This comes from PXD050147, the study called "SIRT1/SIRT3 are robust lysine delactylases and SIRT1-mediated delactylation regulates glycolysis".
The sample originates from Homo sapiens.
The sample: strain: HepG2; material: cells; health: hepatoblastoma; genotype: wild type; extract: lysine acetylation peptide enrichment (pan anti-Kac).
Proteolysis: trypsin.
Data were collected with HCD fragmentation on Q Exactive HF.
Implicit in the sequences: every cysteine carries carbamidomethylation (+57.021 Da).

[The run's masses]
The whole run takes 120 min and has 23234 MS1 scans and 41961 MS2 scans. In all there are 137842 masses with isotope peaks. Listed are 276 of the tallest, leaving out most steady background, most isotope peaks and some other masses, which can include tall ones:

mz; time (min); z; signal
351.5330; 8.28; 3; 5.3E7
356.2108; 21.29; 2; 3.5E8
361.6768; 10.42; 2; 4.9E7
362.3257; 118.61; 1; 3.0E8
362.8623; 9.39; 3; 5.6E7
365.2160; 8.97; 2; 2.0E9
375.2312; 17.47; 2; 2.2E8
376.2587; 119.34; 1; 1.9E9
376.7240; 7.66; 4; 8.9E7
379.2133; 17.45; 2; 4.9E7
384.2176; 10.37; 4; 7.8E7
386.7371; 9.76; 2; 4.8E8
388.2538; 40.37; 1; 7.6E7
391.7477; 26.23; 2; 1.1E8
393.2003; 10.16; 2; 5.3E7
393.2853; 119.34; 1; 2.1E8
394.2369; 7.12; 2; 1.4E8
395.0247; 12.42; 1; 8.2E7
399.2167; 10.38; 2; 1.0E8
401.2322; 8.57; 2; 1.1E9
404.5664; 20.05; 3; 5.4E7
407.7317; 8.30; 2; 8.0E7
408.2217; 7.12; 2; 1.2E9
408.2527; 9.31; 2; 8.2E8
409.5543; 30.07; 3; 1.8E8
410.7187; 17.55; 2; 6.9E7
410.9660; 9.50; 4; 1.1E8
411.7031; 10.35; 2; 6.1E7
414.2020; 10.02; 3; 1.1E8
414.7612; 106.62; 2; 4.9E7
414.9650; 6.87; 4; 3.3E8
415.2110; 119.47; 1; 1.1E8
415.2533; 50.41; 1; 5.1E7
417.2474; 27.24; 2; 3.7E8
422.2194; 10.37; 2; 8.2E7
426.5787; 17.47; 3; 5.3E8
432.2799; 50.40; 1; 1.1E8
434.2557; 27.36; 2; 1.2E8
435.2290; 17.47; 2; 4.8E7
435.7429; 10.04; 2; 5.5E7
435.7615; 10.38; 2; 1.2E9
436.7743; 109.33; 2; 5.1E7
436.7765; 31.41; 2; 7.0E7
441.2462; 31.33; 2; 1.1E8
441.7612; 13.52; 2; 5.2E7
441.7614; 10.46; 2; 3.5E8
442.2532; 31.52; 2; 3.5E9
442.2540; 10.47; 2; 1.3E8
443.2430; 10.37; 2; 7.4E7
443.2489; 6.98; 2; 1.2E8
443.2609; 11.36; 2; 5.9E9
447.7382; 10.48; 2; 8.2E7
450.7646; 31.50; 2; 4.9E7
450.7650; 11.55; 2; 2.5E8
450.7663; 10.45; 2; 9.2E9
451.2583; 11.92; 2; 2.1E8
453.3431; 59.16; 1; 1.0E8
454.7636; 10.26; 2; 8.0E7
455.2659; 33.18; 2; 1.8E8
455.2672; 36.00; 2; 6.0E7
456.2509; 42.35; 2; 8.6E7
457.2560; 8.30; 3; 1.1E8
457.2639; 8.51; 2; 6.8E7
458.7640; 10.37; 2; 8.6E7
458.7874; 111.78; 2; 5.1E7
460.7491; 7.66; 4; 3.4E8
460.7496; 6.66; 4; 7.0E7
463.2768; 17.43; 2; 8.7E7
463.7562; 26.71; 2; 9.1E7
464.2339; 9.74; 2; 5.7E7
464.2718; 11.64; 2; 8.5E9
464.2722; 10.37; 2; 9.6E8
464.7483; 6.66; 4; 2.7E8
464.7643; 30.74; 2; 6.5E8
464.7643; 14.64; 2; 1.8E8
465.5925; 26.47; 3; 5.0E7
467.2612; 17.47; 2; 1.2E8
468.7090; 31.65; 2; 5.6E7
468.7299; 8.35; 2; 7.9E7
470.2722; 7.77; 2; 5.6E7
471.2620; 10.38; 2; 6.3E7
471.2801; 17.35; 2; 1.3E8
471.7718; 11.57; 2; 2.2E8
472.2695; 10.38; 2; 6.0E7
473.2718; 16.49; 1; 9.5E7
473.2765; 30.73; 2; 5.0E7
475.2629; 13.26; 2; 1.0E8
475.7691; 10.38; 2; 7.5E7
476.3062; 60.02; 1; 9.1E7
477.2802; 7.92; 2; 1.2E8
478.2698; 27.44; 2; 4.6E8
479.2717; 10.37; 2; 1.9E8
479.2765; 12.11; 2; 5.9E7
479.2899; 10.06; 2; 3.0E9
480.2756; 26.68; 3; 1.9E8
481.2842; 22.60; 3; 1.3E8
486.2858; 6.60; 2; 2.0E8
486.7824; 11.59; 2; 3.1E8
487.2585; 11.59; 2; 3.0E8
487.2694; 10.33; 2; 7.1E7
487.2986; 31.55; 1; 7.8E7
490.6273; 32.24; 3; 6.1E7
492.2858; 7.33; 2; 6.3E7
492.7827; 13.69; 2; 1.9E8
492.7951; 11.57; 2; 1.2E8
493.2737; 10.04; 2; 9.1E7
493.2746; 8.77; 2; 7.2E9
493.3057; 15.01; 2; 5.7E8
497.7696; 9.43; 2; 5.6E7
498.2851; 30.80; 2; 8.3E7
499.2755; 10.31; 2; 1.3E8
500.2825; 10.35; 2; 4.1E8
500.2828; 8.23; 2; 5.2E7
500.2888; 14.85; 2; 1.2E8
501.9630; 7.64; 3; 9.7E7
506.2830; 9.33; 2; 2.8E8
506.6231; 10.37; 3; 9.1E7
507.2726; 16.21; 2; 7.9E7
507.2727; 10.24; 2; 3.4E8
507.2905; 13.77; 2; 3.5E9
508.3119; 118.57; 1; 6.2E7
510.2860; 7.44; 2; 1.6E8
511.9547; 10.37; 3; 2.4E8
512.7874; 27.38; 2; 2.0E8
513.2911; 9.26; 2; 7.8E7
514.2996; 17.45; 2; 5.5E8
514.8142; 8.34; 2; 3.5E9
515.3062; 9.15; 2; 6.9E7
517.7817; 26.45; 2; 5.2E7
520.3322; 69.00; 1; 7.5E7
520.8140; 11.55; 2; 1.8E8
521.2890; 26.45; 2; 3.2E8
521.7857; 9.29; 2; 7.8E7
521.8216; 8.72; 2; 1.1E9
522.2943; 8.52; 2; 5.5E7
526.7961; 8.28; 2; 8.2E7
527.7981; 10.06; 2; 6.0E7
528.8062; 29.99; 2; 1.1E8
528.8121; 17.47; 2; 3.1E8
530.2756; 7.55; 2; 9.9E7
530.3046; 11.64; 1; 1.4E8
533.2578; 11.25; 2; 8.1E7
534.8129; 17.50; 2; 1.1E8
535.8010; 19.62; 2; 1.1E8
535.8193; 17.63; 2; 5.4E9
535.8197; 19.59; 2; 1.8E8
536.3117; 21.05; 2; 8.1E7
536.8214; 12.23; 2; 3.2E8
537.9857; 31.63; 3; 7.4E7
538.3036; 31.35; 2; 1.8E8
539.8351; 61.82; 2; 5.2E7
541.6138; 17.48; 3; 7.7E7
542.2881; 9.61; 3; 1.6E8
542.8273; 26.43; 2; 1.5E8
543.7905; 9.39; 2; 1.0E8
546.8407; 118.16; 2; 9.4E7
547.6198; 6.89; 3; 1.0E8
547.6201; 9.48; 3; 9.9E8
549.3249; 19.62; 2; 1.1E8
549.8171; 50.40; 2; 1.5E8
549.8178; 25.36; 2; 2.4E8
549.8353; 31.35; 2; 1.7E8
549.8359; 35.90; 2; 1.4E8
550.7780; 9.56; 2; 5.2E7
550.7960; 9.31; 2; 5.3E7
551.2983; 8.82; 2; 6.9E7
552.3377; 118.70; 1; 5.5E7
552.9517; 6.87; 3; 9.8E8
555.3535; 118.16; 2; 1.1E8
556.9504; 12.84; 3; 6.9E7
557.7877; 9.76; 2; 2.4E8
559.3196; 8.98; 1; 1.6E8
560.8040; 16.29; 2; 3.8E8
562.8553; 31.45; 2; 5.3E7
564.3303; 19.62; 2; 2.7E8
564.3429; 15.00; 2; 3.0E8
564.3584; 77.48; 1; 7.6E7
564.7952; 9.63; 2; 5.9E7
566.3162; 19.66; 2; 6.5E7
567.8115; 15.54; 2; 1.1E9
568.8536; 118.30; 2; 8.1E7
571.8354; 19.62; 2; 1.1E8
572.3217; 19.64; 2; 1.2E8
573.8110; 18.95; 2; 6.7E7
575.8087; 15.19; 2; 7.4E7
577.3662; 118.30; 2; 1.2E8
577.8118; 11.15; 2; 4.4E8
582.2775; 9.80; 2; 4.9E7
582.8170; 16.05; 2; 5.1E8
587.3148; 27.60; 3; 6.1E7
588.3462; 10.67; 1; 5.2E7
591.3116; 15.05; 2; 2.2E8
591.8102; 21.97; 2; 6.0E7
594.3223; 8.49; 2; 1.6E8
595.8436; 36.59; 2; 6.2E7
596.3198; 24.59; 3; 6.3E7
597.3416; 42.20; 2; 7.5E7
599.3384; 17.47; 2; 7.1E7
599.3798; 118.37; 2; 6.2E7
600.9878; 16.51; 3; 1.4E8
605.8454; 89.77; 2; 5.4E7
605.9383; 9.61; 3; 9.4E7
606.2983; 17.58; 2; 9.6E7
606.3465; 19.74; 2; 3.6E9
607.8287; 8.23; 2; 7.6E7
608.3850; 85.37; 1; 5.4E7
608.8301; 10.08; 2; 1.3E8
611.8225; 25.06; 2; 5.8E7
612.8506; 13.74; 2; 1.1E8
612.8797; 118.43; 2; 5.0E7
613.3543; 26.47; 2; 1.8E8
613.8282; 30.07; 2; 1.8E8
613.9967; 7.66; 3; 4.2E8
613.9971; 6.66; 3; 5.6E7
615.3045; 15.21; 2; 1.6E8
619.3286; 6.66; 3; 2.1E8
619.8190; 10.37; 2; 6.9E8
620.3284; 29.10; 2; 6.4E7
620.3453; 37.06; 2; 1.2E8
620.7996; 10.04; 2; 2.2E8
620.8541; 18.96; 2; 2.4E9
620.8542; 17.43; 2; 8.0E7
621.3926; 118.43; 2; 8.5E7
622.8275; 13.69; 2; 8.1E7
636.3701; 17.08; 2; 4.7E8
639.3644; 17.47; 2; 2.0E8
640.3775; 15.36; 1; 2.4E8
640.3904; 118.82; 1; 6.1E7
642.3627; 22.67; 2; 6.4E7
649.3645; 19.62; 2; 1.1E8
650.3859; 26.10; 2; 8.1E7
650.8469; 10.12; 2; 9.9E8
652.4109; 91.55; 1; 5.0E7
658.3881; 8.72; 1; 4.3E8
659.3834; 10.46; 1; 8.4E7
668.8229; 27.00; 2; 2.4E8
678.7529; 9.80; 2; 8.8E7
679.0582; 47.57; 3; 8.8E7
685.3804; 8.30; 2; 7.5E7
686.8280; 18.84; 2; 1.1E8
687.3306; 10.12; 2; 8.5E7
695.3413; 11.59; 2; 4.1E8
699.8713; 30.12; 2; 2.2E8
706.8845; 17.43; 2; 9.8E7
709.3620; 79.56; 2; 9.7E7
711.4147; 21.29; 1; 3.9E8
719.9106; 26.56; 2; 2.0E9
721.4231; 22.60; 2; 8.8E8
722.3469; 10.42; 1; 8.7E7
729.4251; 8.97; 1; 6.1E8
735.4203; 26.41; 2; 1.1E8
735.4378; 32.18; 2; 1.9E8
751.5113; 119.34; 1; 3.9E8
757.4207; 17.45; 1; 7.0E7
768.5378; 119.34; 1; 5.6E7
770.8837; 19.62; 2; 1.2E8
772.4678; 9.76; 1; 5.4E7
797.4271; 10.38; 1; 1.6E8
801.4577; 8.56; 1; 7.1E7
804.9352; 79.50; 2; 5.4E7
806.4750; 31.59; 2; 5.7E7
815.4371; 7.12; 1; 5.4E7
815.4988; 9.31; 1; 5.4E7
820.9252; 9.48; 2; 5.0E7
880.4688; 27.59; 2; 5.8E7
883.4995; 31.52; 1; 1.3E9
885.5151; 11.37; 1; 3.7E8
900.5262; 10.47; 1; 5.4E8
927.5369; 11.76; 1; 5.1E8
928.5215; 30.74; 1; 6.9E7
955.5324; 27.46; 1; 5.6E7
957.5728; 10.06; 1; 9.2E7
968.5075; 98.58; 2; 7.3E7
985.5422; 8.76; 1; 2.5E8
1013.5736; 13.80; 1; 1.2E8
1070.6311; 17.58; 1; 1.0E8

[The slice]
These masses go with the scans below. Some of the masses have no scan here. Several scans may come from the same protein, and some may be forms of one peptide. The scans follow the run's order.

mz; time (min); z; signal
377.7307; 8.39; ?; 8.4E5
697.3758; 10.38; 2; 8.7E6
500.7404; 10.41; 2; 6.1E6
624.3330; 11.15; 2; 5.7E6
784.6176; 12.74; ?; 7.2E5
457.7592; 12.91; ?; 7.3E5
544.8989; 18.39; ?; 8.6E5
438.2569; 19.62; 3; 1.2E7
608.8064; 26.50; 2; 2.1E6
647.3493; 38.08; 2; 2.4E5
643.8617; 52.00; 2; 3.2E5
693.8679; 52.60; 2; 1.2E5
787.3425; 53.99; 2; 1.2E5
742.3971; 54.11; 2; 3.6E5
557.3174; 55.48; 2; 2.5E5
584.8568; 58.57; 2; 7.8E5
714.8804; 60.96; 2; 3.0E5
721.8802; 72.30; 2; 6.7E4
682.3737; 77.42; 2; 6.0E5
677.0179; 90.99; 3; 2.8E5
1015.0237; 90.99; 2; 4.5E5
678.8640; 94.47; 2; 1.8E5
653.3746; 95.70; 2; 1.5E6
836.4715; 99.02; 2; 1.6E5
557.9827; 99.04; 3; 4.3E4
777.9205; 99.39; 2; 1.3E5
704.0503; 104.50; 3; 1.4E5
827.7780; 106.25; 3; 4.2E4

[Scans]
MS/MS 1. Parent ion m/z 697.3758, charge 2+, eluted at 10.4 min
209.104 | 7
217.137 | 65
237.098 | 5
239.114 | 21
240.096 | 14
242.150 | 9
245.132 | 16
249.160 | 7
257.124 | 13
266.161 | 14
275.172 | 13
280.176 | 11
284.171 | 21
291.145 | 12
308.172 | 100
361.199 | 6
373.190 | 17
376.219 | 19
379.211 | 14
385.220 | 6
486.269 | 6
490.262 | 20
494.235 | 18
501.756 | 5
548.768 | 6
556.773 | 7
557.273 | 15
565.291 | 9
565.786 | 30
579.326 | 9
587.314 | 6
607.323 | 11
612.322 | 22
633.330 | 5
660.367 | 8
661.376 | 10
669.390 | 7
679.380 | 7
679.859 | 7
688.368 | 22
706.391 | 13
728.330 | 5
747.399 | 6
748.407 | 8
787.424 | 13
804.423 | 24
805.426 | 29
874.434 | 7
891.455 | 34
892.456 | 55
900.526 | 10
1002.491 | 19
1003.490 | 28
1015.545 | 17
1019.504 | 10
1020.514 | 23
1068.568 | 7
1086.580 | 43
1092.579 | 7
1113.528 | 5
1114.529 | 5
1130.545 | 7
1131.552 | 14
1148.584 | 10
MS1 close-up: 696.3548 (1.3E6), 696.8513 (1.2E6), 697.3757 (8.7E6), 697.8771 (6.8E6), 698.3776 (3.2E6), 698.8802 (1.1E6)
Fragment ions:
  284.171 y2 +HK
  385.220 y3 +T
  486.269 y4 +T
  587.314 y5 +T
  688.368 y6 +T
  787.424 y7 +V
  900.526 y8 +I
  1015.545 y9 +D
  1086.580 y10 +A
  612.322 y11²⁺ +H
  308.172 b2 +K[Acetyl]H
  379.211 b3 +A
  494.235 b4 +D
  607.323 b5 +I
  706.391 b6 +V
  266.161 y2-H2O
  1068.568 y10-H2O
  291.145 b2-NH3
  361.199 b3-H2O
  891.455 b8-NH3
  1092.579 b10-H2O
  280.176 a2
  579.326 a5
Candidate: K[Acetyl]HADIVTTTTHK
Match confidence: 99%
Source protein: Serine hydroxymethyltransferase, mitochondrial (SHMT2, P34897)

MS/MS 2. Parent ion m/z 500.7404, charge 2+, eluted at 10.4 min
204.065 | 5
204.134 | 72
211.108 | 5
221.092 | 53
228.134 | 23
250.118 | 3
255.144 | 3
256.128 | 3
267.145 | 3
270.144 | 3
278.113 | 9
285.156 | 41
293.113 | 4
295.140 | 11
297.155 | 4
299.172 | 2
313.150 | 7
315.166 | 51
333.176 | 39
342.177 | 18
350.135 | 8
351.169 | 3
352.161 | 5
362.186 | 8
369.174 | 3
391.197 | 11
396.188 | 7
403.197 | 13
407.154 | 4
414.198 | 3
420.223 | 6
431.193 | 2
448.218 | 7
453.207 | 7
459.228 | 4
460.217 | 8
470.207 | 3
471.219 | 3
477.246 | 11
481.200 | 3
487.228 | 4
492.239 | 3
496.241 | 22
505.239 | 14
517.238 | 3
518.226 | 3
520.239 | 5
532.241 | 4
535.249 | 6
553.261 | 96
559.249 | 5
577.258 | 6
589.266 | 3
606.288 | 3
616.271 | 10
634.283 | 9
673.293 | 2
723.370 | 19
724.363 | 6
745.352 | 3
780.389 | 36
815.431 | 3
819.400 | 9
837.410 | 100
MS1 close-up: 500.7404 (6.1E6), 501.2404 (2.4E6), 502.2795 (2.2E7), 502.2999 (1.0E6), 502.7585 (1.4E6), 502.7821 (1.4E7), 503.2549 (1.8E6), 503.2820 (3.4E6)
Fragment ions:
  204.134 y2 +GK
  333.176 y3 +E
  496.241 y4 +Y
  553.261 y5 +G
  723.370 y6 +K[Acetyl]
  362.186 y6²⁺
  780.389 y7 +G
  837.410 y8 +G
  221.092 b2 +YG
  278.113 b3 +G
  448.218 b4 +K[Acetyl]
  505.239 b5 +G
  315.166 y3-H2O
  535.249 y5-H2O
  819.400 y8-H2O
  431.193 b4-NH3
  487.228 b5-H2O
  250.118 a3
  420.223 a4
  477.246 a5
  228.134 internal GK[Acetyl]
  285.156 internal GGK[Acetyl]
  293.113 internal YE
  342.177 internal GGK[Acetyl]G
  350.135 internal GYE
  391.197 internal K[Acetyl]GY
  407.154 internal GYEG
  520.239 internal K[Acetyl]GYE
Candidate: YGGK[Acetyl]GYEGK
Match confidence: 99%
Source protein: Cell growth-regulating nucleolar protein (LYAR, Q9NX58)

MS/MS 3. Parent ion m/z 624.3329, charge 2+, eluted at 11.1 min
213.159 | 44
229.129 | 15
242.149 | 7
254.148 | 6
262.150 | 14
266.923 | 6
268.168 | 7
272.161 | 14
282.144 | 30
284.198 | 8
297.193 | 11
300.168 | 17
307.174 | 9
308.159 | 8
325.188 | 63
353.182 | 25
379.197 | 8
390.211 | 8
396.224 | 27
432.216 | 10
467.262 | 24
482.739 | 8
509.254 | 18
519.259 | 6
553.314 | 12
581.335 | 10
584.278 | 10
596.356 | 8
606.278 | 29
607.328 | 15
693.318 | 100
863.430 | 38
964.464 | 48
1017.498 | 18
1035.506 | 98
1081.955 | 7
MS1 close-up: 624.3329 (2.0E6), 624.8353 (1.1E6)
Fragment ions:
  262.150 y2 +SR
  390.211 y3 +Q
  519.259 y4 +E
  606.278 y5 +S
  693.318 y6 +S
  863.430 y7 +K[Acetyl]
  432.216 y7²⁺
  964.464 y8 +T
  482.739 y8²⁺
  1035.506 y9 +A
  213.159 b2 +VI
  284.198 b3 +A
  1017.498 y9-H2O
  509.254 y9-H2O²⁺
  254.148 internal TK[Acetyl]-H2O
  272.161 internal TK[Acetyl]
Candidate: VIATK[Acetyl]SSEQSR
Match confidence: 99%
Source protein: Bromodomain adjacent to zinc finger domain protein 1A (BAZ1A, Q9NRL2)

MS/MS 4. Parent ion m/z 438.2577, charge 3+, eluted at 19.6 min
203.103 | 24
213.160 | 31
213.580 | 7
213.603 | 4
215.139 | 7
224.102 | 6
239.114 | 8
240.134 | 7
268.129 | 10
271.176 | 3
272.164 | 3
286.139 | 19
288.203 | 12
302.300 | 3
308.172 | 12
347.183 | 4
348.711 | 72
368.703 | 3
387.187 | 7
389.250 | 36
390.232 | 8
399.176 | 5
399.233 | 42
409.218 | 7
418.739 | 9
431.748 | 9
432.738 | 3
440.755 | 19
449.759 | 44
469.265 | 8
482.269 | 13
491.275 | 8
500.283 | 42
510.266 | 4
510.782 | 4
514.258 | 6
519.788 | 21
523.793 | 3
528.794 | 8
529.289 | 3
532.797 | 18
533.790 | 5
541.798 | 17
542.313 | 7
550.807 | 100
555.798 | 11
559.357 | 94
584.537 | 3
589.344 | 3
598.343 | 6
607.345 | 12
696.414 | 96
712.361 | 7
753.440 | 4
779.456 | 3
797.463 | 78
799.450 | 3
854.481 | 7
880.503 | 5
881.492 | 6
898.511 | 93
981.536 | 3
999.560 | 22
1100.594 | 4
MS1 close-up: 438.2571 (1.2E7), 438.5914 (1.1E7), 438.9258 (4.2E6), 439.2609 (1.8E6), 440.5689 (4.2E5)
Fragment ions:
  288.203 y2 +LR
  389.250 y3 +T
  559.357 y4 +K[Acetyl]
  696.414 y5 +H
  348.711 y5²⁺
  797.463 y6 +T
  399.233 y6²⁺
  898.511 y7 +T
  449.759 y7²⁺
  999.560 y8 +T
  500.283 y8²⁺
  550.807 y9²⁺ +T
  213.160 b2 +IV
  271.176 y2-NH3
  779.456 y6-H2O
  390.232 y6-H2O²⁺
  880.503 y7-H2O
  881.492 y7-NH3
  440.755 y7-H2O²⁺
  491.275 y8-H2O²⁺
  541.798 y9-H2O²⁺
  368.703 b7-H2O²⁺
  203.103 internal TT
  215.139 internal TL
  239.114 internal TH
  308.172 internal HK[Acetyl]
  409.218 internal THK[Acetyl]
  510.266 internal TTHK[Acetyl]
Candidate: IVTTTTHK[Acetyl]TLR
Match confidence: 99%
Source protein: Serine hydroxymethyltransferase, mitochondrial (SHMT2, P34897)

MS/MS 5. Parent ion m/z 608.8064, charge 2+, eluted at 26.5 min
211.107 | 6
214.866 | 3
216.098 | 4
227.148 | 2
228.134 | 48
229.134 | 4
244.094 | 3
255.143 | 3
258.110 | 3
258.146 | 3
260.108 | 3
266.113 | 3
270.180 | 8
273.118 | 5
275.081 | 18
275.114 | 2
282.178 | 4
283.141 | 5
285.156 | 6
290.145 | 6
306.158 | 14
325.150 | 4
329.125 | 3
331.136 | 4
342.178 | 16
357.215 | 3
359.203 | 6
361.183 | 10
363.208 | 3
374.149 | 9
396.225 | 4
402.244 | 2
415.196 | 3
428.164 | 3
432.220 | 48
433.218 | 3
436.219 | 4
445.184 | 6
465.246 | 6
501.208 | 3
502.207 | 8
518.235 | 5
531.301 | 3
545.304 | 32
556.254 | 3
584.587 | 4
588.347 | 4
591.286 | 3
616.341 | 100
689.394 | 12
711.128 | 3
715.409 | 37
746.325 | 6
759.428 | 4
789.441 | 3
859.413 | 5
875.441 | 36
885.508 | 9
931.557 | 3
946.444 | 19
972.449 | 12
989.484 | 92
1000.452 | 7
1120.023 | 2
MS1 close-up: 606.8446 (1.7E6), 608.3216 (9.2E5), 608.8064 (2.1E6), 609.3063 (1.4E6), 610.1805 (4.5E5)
Fragment ions:
  290.145 y2 +DR
  361.183 y3 +A
  432.220 y4 +A
  545.304 y5 +I
  616.341 y6 +A
  715.409 y7 +V
  875.441 y8 +C
  989.484 y9 +N
  228.134 b2 +GK[Acetyl]
  342.178 b3 +N
  502.207 b4 +C
  273.118 y2-NH3
  415.196 y4-NH3
  972.449 y9-NH3
  211.107 b2-NH3
  325.150 b3-NH3
  258.110 internal AAD
  260.108 internal CV
  275.081 internal NC
  285.156 internal K[Acetyl]N
  374.149 internal NCV
  445.184 internal K[Acetyl]NC
Candidate: GK[Acetyl]NCVAIAADR
Match confidence: 99%
Source protein: Proteasome subunit beta type-3 (PSMB3, P49720)

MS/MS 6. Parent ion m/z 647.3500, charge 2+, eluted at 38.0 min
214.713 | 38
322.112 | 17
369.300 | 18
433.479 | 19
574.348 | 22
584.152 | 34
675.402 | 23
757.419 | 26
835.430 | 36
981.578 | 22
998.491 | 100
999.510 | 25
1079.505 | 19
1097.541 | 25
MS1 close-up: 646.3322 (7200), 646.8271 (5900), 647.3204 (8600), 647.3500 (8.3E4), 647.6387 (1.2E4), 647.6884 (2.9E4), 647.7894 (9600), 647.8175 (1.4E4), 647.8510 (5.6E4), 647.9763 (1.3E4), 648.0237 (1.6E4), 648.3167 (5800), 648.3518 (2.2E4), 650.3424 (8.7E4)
Fragment ions:
  574.348 y5
  675.402 y6 +T
  835.430 y7 +C
  998.491 y8 +Y
Candidate: VPVYCTK[Acetyl]TGVK
Match confidence: 80%
Lower-ranked matches: VPVYCTKTGVK[Acetyl] (prob. 5%)
Positional isomers that this scan does not fully resolve.
Source protein: Phosphoacetylglucosamine mutase (PGM3, O95394)

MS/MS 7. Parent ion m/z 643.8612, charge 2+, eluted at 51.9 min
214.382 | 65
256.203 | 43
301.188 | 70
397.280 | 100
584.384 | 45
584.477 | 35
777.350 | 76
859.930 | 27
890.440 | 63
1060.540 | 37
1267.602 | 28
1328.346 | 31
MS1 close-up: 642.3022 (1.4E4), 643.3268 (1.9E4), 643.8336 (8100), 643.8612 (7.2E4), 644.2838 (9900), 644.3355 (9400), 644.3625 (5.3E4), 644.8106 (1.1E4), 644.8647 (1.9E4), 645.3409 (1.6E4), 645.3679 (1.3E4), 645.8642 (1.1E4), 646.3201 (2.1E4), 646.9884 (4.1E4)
Fragment ions:
  301.188 y3 +PGK
  777.350 y8
  890.440 y9 +I
  1060.540 y10 +K[Acetyl]
  397.280 b3 +LLK[Acetyl]
Candidate: LLK[Acetyl]ITGCASPGK
Match confidence: 90%
Source protein: T-complex protein 1 subunit delta (CCT4, P50991)

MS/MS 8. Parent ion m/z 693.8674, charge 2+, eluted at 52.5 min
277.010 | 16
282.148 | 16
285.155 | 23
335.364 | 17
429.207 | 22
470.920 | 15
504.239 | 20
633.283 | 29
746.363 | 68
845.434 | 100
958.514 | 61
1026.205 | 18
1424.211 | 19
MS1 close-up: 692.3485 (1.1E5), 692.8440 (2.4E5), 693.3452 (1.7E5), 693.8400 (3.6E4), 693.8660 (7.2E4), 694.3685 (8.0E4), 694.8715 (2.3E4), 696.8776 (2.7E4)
Fragment ions:
  504.239 y4
  633.283 y5 +E
  746.363 y6 +I
  845.434 y7 +V
  958.514 y8 +L
  429.207 b4
  285.155 internal NK[Acetyl]
Candidate: GSNK[Acetyl]LVIEEAER
Match confidence: 90%
Source protein: T-complex protein 1 subunit delta (CCT4, P50991)

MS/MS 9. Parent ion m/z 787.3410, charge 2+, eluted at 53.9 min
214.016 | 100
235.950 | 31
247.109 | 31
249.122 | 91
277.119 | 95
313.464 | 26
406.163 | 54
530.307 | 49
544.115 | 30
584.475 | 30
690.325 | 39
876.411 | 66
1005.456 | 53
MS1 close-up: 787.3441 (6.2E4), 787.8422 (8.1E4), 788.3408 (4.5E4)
Fragment ions:
  530.307 y4
  690.325 y5 +C
  876.411 y6 +W
  1005.456 y7 +E
  277.119 b2 +FE
  406.163 b3 +E
  249.122 a2
Candidate: FEEYEWCGQK[Acetyl]R
Match confidence: 99%
Source protein: E3 ubiquitin-protein ligase RNF220 (RNF220, Q5VTB9)

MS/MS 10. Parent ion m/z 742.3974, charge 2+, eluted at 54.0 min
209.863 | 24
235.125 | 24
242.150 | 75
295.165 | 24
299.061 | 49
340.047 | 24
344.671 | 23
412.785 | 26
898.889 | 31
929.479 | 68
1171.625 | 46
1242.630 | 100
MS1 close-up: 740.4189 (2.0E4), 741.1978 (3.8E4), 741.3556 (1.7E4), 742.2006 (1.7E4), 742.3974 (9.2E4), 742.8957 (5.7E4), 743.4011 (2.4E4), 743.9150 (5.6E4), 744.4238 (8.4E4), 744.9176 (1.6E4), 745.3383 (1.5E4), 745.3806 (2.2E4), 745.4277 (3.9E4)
Fragment ions:
  929.479 y7
  1171.625 y9 +EI
  1242.630 y10 +A
  242.150 b2 +LQ
Candidate: LQAEIDNIK[Acetyl]NQR
Match confidence: 90%
Source protein: Keratin, type II cytoskeletal 7 (KRT7, P08729) (or a close relative)

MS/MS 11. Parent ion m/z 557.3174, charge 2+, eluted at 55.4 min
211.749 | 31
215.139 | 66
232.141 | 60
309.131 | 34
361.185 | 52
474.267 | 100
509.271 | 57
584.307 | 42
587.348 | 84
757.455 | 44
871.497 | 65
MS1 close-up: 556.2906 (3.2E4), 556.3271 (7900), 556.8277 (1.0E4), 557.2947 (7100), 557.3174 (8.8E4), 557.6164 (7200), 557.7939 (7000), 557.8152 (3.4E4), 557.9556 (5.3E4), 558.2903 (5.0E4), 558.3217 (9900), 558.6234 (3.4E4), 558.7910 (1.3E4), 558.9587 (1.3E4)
Fragment ions:
  232.141 y2 +GR
  361.185 y3 +E
  474.267 y4 +L
  587.348 y5 +I
  757.455 y6 +K[Acetyl]
  871.497 y7 +N
  509.271 b4-H2O
  215.139 a2
Candidate: ELNK[Acetyl]ILEGR
Match confidence: 99%
Source protein: Dihydrolipoyllysine-residue acetyltransferase component of pyruvate dehydrogenase complex, mitochondrial (DLAT, P10515)

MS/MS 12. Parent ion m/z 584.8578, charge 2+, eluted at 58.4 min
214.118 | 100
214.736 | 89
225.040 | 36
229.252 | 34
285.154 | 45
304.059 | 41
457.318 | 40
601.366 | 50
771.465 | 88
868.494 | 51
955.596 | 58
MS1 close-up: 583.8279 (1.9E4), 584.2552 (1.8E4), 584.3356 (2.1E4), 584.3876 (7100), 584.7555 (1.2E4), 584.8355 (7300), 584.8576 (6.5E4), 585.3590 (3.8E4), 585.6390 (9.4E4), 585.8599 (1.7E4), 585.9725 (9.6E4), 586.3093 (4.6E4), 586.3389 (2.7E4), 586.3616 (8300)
Fragment ions:
  601.366 y5
  771.465 y6 +K[Acetyl]
  955.596 y8 +AL
  214.118 b2 +VN
  285.154 b3 +A
Candidate: VNALK[Acetyl]NLQVK
Match confidence: 90%
Source protein: Nucleosome assembly protein 1-like 1 (NAP1L1, P55209)

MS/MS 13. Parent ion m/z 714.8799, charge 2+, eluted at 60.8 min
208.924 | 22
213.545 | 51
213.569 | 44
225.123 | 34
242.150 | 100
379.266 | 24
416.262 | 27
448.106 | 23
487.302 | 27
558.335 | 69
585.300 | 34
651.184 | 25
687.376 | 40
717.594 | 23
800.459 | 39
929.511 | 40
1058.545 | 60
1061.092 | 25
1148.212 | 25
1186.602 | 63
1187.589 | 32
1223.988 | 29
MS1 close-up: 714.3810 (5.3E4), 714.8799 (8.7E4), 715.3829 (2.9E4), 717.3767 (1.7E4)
Fragment ions:
  416.262 y3 +LQR
  487.302 y4 +A
  558.335 y5 +A
  687.376 y6 +E
  800.459 y7 +L
  929.511 y8 +E
  1058.545 y9 +E
  1186.602 y10 +Q
  242.150 b2 +AK[Acetyl]
  585.300 y10-NH3²⁺
  225.123 b2-NH3
Candidate: AK[Acetyl]QEELEAALQR at M+1
Match confidence: 99%
Source protein: Keratin, type II cytoskeletal 7 (KRT7, P08729) (or a close relative)

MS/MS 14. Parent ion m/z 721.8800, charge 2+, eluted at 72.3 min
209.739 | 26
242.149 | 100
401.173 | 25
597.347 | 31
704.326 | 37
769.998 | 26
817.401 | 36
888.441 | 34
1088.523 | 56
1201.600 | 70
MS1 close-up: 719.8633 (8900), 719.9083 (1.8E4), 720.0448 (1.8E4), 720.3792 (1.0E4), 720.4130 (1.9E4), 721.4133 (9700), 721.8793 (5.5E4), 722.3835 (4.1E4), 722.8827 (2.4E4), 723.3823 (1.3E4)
Fragment ions:
  704.326 y6
  817.401 y7 +I
  888.441 y8 +A
  1088.523 y10 +EA
  1201.600 y11 +L
  242.149 b2 +AK[Acetyl]
Candidate: AK[Acetyl]LEAAIAEAEER
Match confidence: 90%
Source protein: Keratin, type II cytoskeletal 7 (KRT7, P08729) (or a close relative)

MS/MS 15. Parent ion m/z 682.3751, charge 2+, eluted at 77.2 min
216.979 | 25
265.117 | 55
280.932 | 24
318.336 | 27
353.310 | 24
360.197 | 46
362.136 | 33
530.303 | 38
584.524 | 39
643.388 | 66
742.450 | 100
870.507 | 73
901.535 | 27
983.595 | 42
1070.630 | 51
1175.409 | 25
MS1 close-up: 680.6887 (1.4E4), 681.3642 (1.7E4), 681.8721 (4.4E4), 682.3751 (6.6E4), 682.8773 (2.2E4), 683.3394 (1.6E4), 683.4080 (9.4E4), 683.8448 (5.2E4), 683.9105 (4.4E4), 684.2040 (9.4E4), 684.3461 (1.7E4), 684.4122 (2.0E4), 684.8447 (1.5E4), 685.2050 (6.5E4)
Fragment ions:
  360.197 y3 +NAR
  530.303 y4 +K[Acetyl]
  643.388 y5 +L
  742.450 y6 +V
  870.507 y7 +Q
  983.595 y8 +L
  1070.630 y9 +S
  362.136 b3-H2O
  265.117 a2
Candidate: EYSLQVLK[Acetyl]NAR at M+1
Match confidence: 99%
Source protein: Serine hydroxymethyltransferase, mitochondrial (SHMT2, P34897)

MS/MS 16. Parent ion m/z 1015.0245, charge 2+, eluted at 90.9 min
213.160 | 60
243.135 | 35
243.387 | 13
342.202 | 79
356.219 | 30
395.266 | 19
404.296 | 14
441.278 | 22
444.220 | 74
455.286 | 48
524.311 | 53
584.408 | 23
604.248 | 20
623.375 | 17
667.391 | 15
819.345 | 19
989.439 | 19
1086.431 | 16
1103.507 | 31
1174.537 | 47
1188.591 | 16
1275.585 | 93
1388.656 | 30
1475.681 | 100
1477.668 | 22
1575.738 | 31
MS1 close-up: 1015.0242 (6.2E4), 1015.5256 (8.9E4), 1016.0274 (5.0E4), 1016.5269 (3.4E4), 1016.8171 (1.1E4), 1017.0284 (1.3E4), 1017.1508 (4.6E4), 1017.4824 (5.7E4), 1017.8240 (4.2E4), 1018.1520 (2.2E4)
Fragment ions:
  444.220 y4
  604.248 y5 +C
  819.345 y7 +NT
  989.439 y8 +K[Acetyl]
  1103.507 y9 +N
  1174.537 y10 +A
  1275.585 y11 +T
  1388.656 y12 +I
  1475.681 y13 +S
  213.160 b2 +VL
  342.202 b3 +E
  455.286 b4 +L
  623.375 b6-H2O
  243.135 internal LE
  356.219 internal LEL
Candidate: VLELVSITANK[Acetyl]NTCPGDR
Match confidence: 99%
Source protein: Serine hydroxymethyltransferase, mitochondrial (SHMT2, P34897)

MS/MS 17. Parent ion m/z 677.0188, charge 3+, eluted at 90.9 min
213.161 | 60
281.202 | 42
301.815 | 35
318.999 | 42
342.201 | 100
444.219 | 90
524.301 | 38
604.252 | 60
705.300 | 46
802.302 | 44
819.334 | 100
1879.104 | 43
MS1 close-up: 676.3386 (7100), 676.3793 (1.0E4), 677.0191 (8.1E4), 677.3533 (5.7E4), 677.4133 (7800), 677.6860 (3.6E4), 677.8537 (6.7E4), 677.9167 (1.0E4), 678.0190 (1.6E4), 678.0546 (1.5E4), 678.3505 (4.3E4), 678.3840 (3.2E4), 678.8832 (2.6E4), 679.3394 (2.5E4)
Same neutral mass as scan 16, in a different charge state and at about the same time. The peaks in common include scan 16's b2, b3, y4, y5 and y7.
Fragment ions:
  444.219 y4
  604.252 y5 +C
  705.300 y6 +T
  819.334 y7 +N
  213.161 b2 +VL
  342.201 b3 +E
  802.302 y7-NH3
Candidate: VLELVSITANK[Acetyl]NTCPGDR
Match confidence: 90%
Source protein: Serine hydroxymethyltransferase, mitochondrial (SHMT2, P34897)

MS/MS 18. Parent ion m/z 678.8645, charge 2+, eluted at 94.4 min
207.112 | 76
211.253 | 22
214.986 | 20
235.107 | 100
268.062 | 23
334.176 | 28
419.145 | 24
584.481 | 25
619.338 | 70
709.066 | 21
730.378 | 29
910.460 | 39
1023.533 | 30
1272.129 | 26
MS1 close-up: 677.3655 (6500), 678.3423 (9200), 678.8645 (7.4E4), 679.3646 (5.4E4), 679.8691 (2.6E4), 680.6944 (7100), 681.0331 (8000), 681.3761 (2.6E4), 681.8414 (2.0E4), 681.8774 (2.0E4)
Fragment ions:
  619.338 y5
  910.460 y7 +YQ
  1023.533 y8 +L
  235.107 b2 +YA
  334.176 b3 +V
  730.378 y6-NH3
  207.112 a2
Candidate: YAVLYQPLFDK
Match confidence: 90%
Source protein: Nucleosome assembly protein 1-like 1 (NAP1L1, P55209)

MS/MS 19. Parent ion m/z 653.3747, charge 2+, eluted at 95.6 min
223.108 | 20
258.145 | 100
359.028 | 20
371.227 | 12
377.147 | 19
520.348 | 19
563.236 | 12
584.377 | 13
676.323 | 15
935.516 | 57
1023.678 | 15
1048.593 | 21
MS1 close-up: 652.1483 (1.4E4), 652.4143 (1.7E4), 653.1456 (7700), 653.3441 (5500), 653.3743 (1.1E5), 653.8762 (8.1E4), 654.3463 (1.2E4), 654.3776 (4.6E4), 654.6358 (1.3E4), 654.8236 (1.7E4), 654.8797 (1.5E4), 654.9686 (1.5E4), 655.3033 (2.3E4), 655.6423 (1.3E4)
Fragment ions:
  520.348 y4
  935.516 y8
  1048.593 y9 +I
  258.145 b2 +SK[Acetyl]
  371.227 b3 +I
  377.147 internal NDF
Candidate: SK[Acetyl]ISVNDFIIK
Match confidence: 75%
Lower-ranked matches: [Acetyl]-SKISVNDFIIK (prob. 10%)
Positional isomers that this scan does not fully resolve.
Source protein: Dihydrolipoyllysine-residue acetyltransferase component of pyruvate dehydrogenase complex, mitochondrial (DLAT, P10515)

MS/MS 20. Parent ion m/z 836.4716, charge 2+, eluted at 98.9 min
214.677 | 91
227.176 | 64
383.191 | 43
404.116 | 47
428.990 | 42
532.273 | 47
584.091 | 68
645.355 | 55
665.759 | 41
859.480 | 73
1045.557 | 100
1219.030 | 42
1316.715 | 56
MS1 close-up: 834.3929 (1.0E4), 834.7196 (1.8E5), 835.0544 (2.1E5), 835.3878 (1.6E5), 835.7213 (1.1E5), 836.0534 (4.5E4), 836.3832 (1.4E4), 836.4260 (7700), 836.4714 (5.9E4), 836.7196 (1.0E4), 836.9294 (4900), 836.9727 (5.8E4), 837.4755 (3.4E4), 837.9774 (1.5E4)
Fragment ions:
  532.273 y4
  645.355 y5 +L
  859.480 y7 +TL
  1045.557 y8 +W
  1316.715 y10 +TK[Acetyl]
  227.176 b2 +LL
Candidate: LLETK[Acetyl]WTLLQEQK
Match confidence: 99%
Source protein: Keratin, type II cytoskeletal 7 (KRT7, P08729) (or a close relative)

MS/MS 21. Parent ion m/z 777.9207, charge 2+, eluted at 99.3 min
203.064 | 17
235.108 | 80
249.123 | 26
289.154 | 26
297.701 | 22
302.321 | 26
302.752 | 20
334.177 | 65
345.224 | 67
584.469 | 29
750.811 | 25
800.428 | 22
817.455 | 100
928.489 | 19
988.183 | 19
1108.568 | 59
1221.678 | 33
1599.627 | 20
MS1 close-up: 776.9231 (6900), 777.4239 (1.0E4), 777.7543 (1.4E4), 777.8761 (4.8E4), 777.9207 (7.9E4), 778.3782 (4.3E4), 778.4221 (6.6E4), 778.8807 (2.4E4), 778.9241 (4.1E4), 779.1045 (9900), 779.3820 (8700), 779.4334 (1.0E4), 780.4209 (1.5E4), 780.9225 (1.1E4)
Against scan 18, this peptide measures about 198.11 Da heavier. Shared peaks include that scan's b2 and b3. Shifted by that mass: that scan's y5 to 817.455 (y6 here), y7 to 1108.568 (y8 here).
Fragment ions:
  345.224 y2 +K[Acetyl]R
  817.455 y6
  1108.568 y8 +YQ
  1221.678 y9 +L
  235.108 b2 +YA
  334.177 b3 +V
  800.428 y6-NH3
  928.489 y7-NH3
Candidate: YAVLYQPLFDK[Acetyl]R
Match confidence: 90%
Source protein: Nucleosome assembly protein 1-like 1 (NAP1L1, P55209)

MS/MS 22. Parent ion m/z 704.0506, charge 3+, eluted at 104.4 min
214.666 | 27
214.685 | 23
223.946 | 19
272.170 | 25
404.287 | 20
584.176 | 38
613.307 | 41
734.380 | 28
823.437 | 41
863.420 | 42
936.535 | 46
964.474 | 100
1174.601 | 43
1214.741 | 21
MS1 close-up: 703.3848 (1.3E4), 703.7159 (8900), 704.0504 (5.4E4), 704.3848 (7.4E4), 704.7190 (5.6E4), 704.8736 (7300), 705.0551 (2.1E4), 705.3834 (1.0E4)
Fragment ions:
  272.170 y2 +PR
  734.380 y6
  863.420 y7 +E
  964.474 y8 +T
  1174.601 y10 +PI
  613.307 b5
  823.437 b7 +PI
  936.535 b8 +L
Candidate: FK[Acetyl]HASPILPITEFSDIPR
Match confidence: 90%
Source protein: Lamina-associated polypeptide 2, isoforms beta/gamma (TMPO, P42167)

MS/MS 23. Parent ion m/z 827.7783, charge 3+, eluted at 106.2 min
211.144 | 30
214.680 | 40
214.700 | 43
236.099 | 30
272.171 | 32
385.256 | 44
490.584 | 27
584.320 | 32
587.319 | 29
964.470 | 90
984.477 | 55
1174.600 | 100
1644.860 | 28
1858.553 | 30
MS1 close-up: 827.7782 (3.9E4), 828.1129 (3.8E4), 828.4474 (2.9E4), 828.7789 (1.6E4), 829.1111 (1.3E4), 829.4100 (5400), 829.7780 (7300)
Against scan 22, this peptide measures about 371.18 Da heavier. Shared peaks include that scan's y2, y8 and y10. Moved by the same mass: scan 22's b5 to 984.477 (b9 here).
Fragment ions:
  272.171 y2 +PR
  385.256 y3 +I
  587.319 y5 +SD
  964.470 y8 +TEF
  1174.600 y10 +PI
  984.477 b9
  211.144 internal PI
Candidate: VTGNFK[Acetyl]HASPILPITEFSDIPR
Match confidence: 85%
Lower-ranked matches: none of these (prob. 15%)
Source protein: Lamina-associated polypeptide 2, isoforms beta/gamma (TMPO, P42167)

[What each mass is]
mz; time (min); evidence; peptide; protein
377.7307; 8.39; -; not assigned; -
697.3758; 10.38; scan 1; K[Acetyl]HADIVTTTTHK; SHMT2
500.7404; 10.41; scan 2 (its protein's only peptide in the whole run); YGGK[Acetyl]GYEGK; LYAR (rests on one peptide)
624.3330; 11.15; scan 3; VIATK[Acetyl]SSEQSR; BAZ1A
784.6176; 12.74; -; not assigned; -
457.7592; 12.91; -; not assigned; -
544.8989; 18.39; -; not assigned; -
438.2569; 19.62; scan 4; IVTTTTHK[Acetyl]TLR; SHMT2
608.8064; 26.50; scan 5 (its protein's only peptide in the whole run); GK[Acetyl]NCVAIAADR; PSMB3 (rests on one peptide)
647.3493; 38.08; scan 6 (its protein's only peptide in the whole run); VPVYCTK[Acetyl]TGVK (site uncertain); PGM3 (rests on one peptide)
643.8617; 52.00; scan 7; LLK[Acetyl]ITGCASPGK; CCT4
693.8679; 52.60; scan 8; GSNK[Acetyl]LVIEEAER; CCT4
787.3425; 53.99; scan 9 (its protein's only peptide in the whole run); FEEYEWCGQK[Acetyl]R; RNF220 (rests on one peptide)
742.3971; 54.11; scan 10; LQAEIDNIK[Acetyl]NQR; KRT7 (or a close relative)
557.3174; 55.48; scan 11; ELNK[Acetyl]ILEGR; DLAT
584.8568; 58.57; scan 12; VNALK[Acetyl]NLQVK; NAP1L1
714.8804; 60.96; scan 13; AK[Acetyl]QEELEAALQR at M+1; KRT7 (or a close relative)
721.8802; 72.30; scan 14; AK[Acetyl]LEAAIAEAEER; KRT7 (or a close relative)
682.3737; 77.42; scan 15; EYSLQVLK[Acetyl]NAR at M+1; SHMT2
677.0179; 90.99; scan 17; VLELVSITANK[Acetyl]NTCPGDR; SHMT2
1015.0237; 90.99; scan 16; VLELVSITANK[Acetyl]NTCPGDR; SHMT2
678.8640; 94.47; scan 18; YAVLYQPLFDK; NAP1L1
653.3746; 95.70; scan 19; SK[Acetyl]ISVNDFIIK (site uncertain); DLAT
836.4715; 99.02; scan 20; LLETK[Acetyl]WTLLQEQK; KRT7 (or a close relative)
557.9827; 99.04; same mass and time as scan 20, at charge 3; LLETK[Acetyl]WTLLQEQK; KRT7 (or a close relative)
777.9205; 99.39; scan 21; YAVLYQPLFDK[Acetyl]R; NAP1L1
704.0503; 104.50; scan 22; FK[Acetyl]HASPILPITEFSDIPR; TMPO
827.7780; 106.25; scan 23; VTGNFK[Acetyl]HASPILPITEFSDIPR; TMPO

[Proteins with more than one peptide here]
- Scans 1, 4, 15, 16 and 17: 4 peptides of Serine hydroxymethyltransferase, mitochondrial (SHMT2, P34897). These scans cover residues 269-283, 349-359 and 399-416 of its 504 residues.
- Scans 7 and 8: 2 peptides of T-complex protein 1 subunit delta (CCT4, P50991). These scans cover residues 373-384 and 392-403 of its 539 residues.
- Scans 10, 13, 14 and 20: 4 peptides of Keratin, type II cytoskeletal 7 (KRT7, P08729). These scans cover residues 118-130, 318-342 and 352-363 of its 469 residues.
- Scans 11 and 19: 2 peptides of Dihydrolipoyllysine-residue acetyltransferase component of pyruvate dehydrogenase complex, mitochondrial (DLAT, P10515). These scans cover residues 463-482 of its 647 residues.
- Scans 12, 18 and 21: 3 peptides of Nucleosome assembly protein 1-like 1 (NAP1L1, P55209). These scans cover residues 78-87 and 106-117 of its 391 residues.
- Scans 22 and 23: 2 peptides of Lamina-associated polypeptide 2, isoforms beta/gamma (TMPO, P42167). These scans cover residues 298-319 of its 454 residues.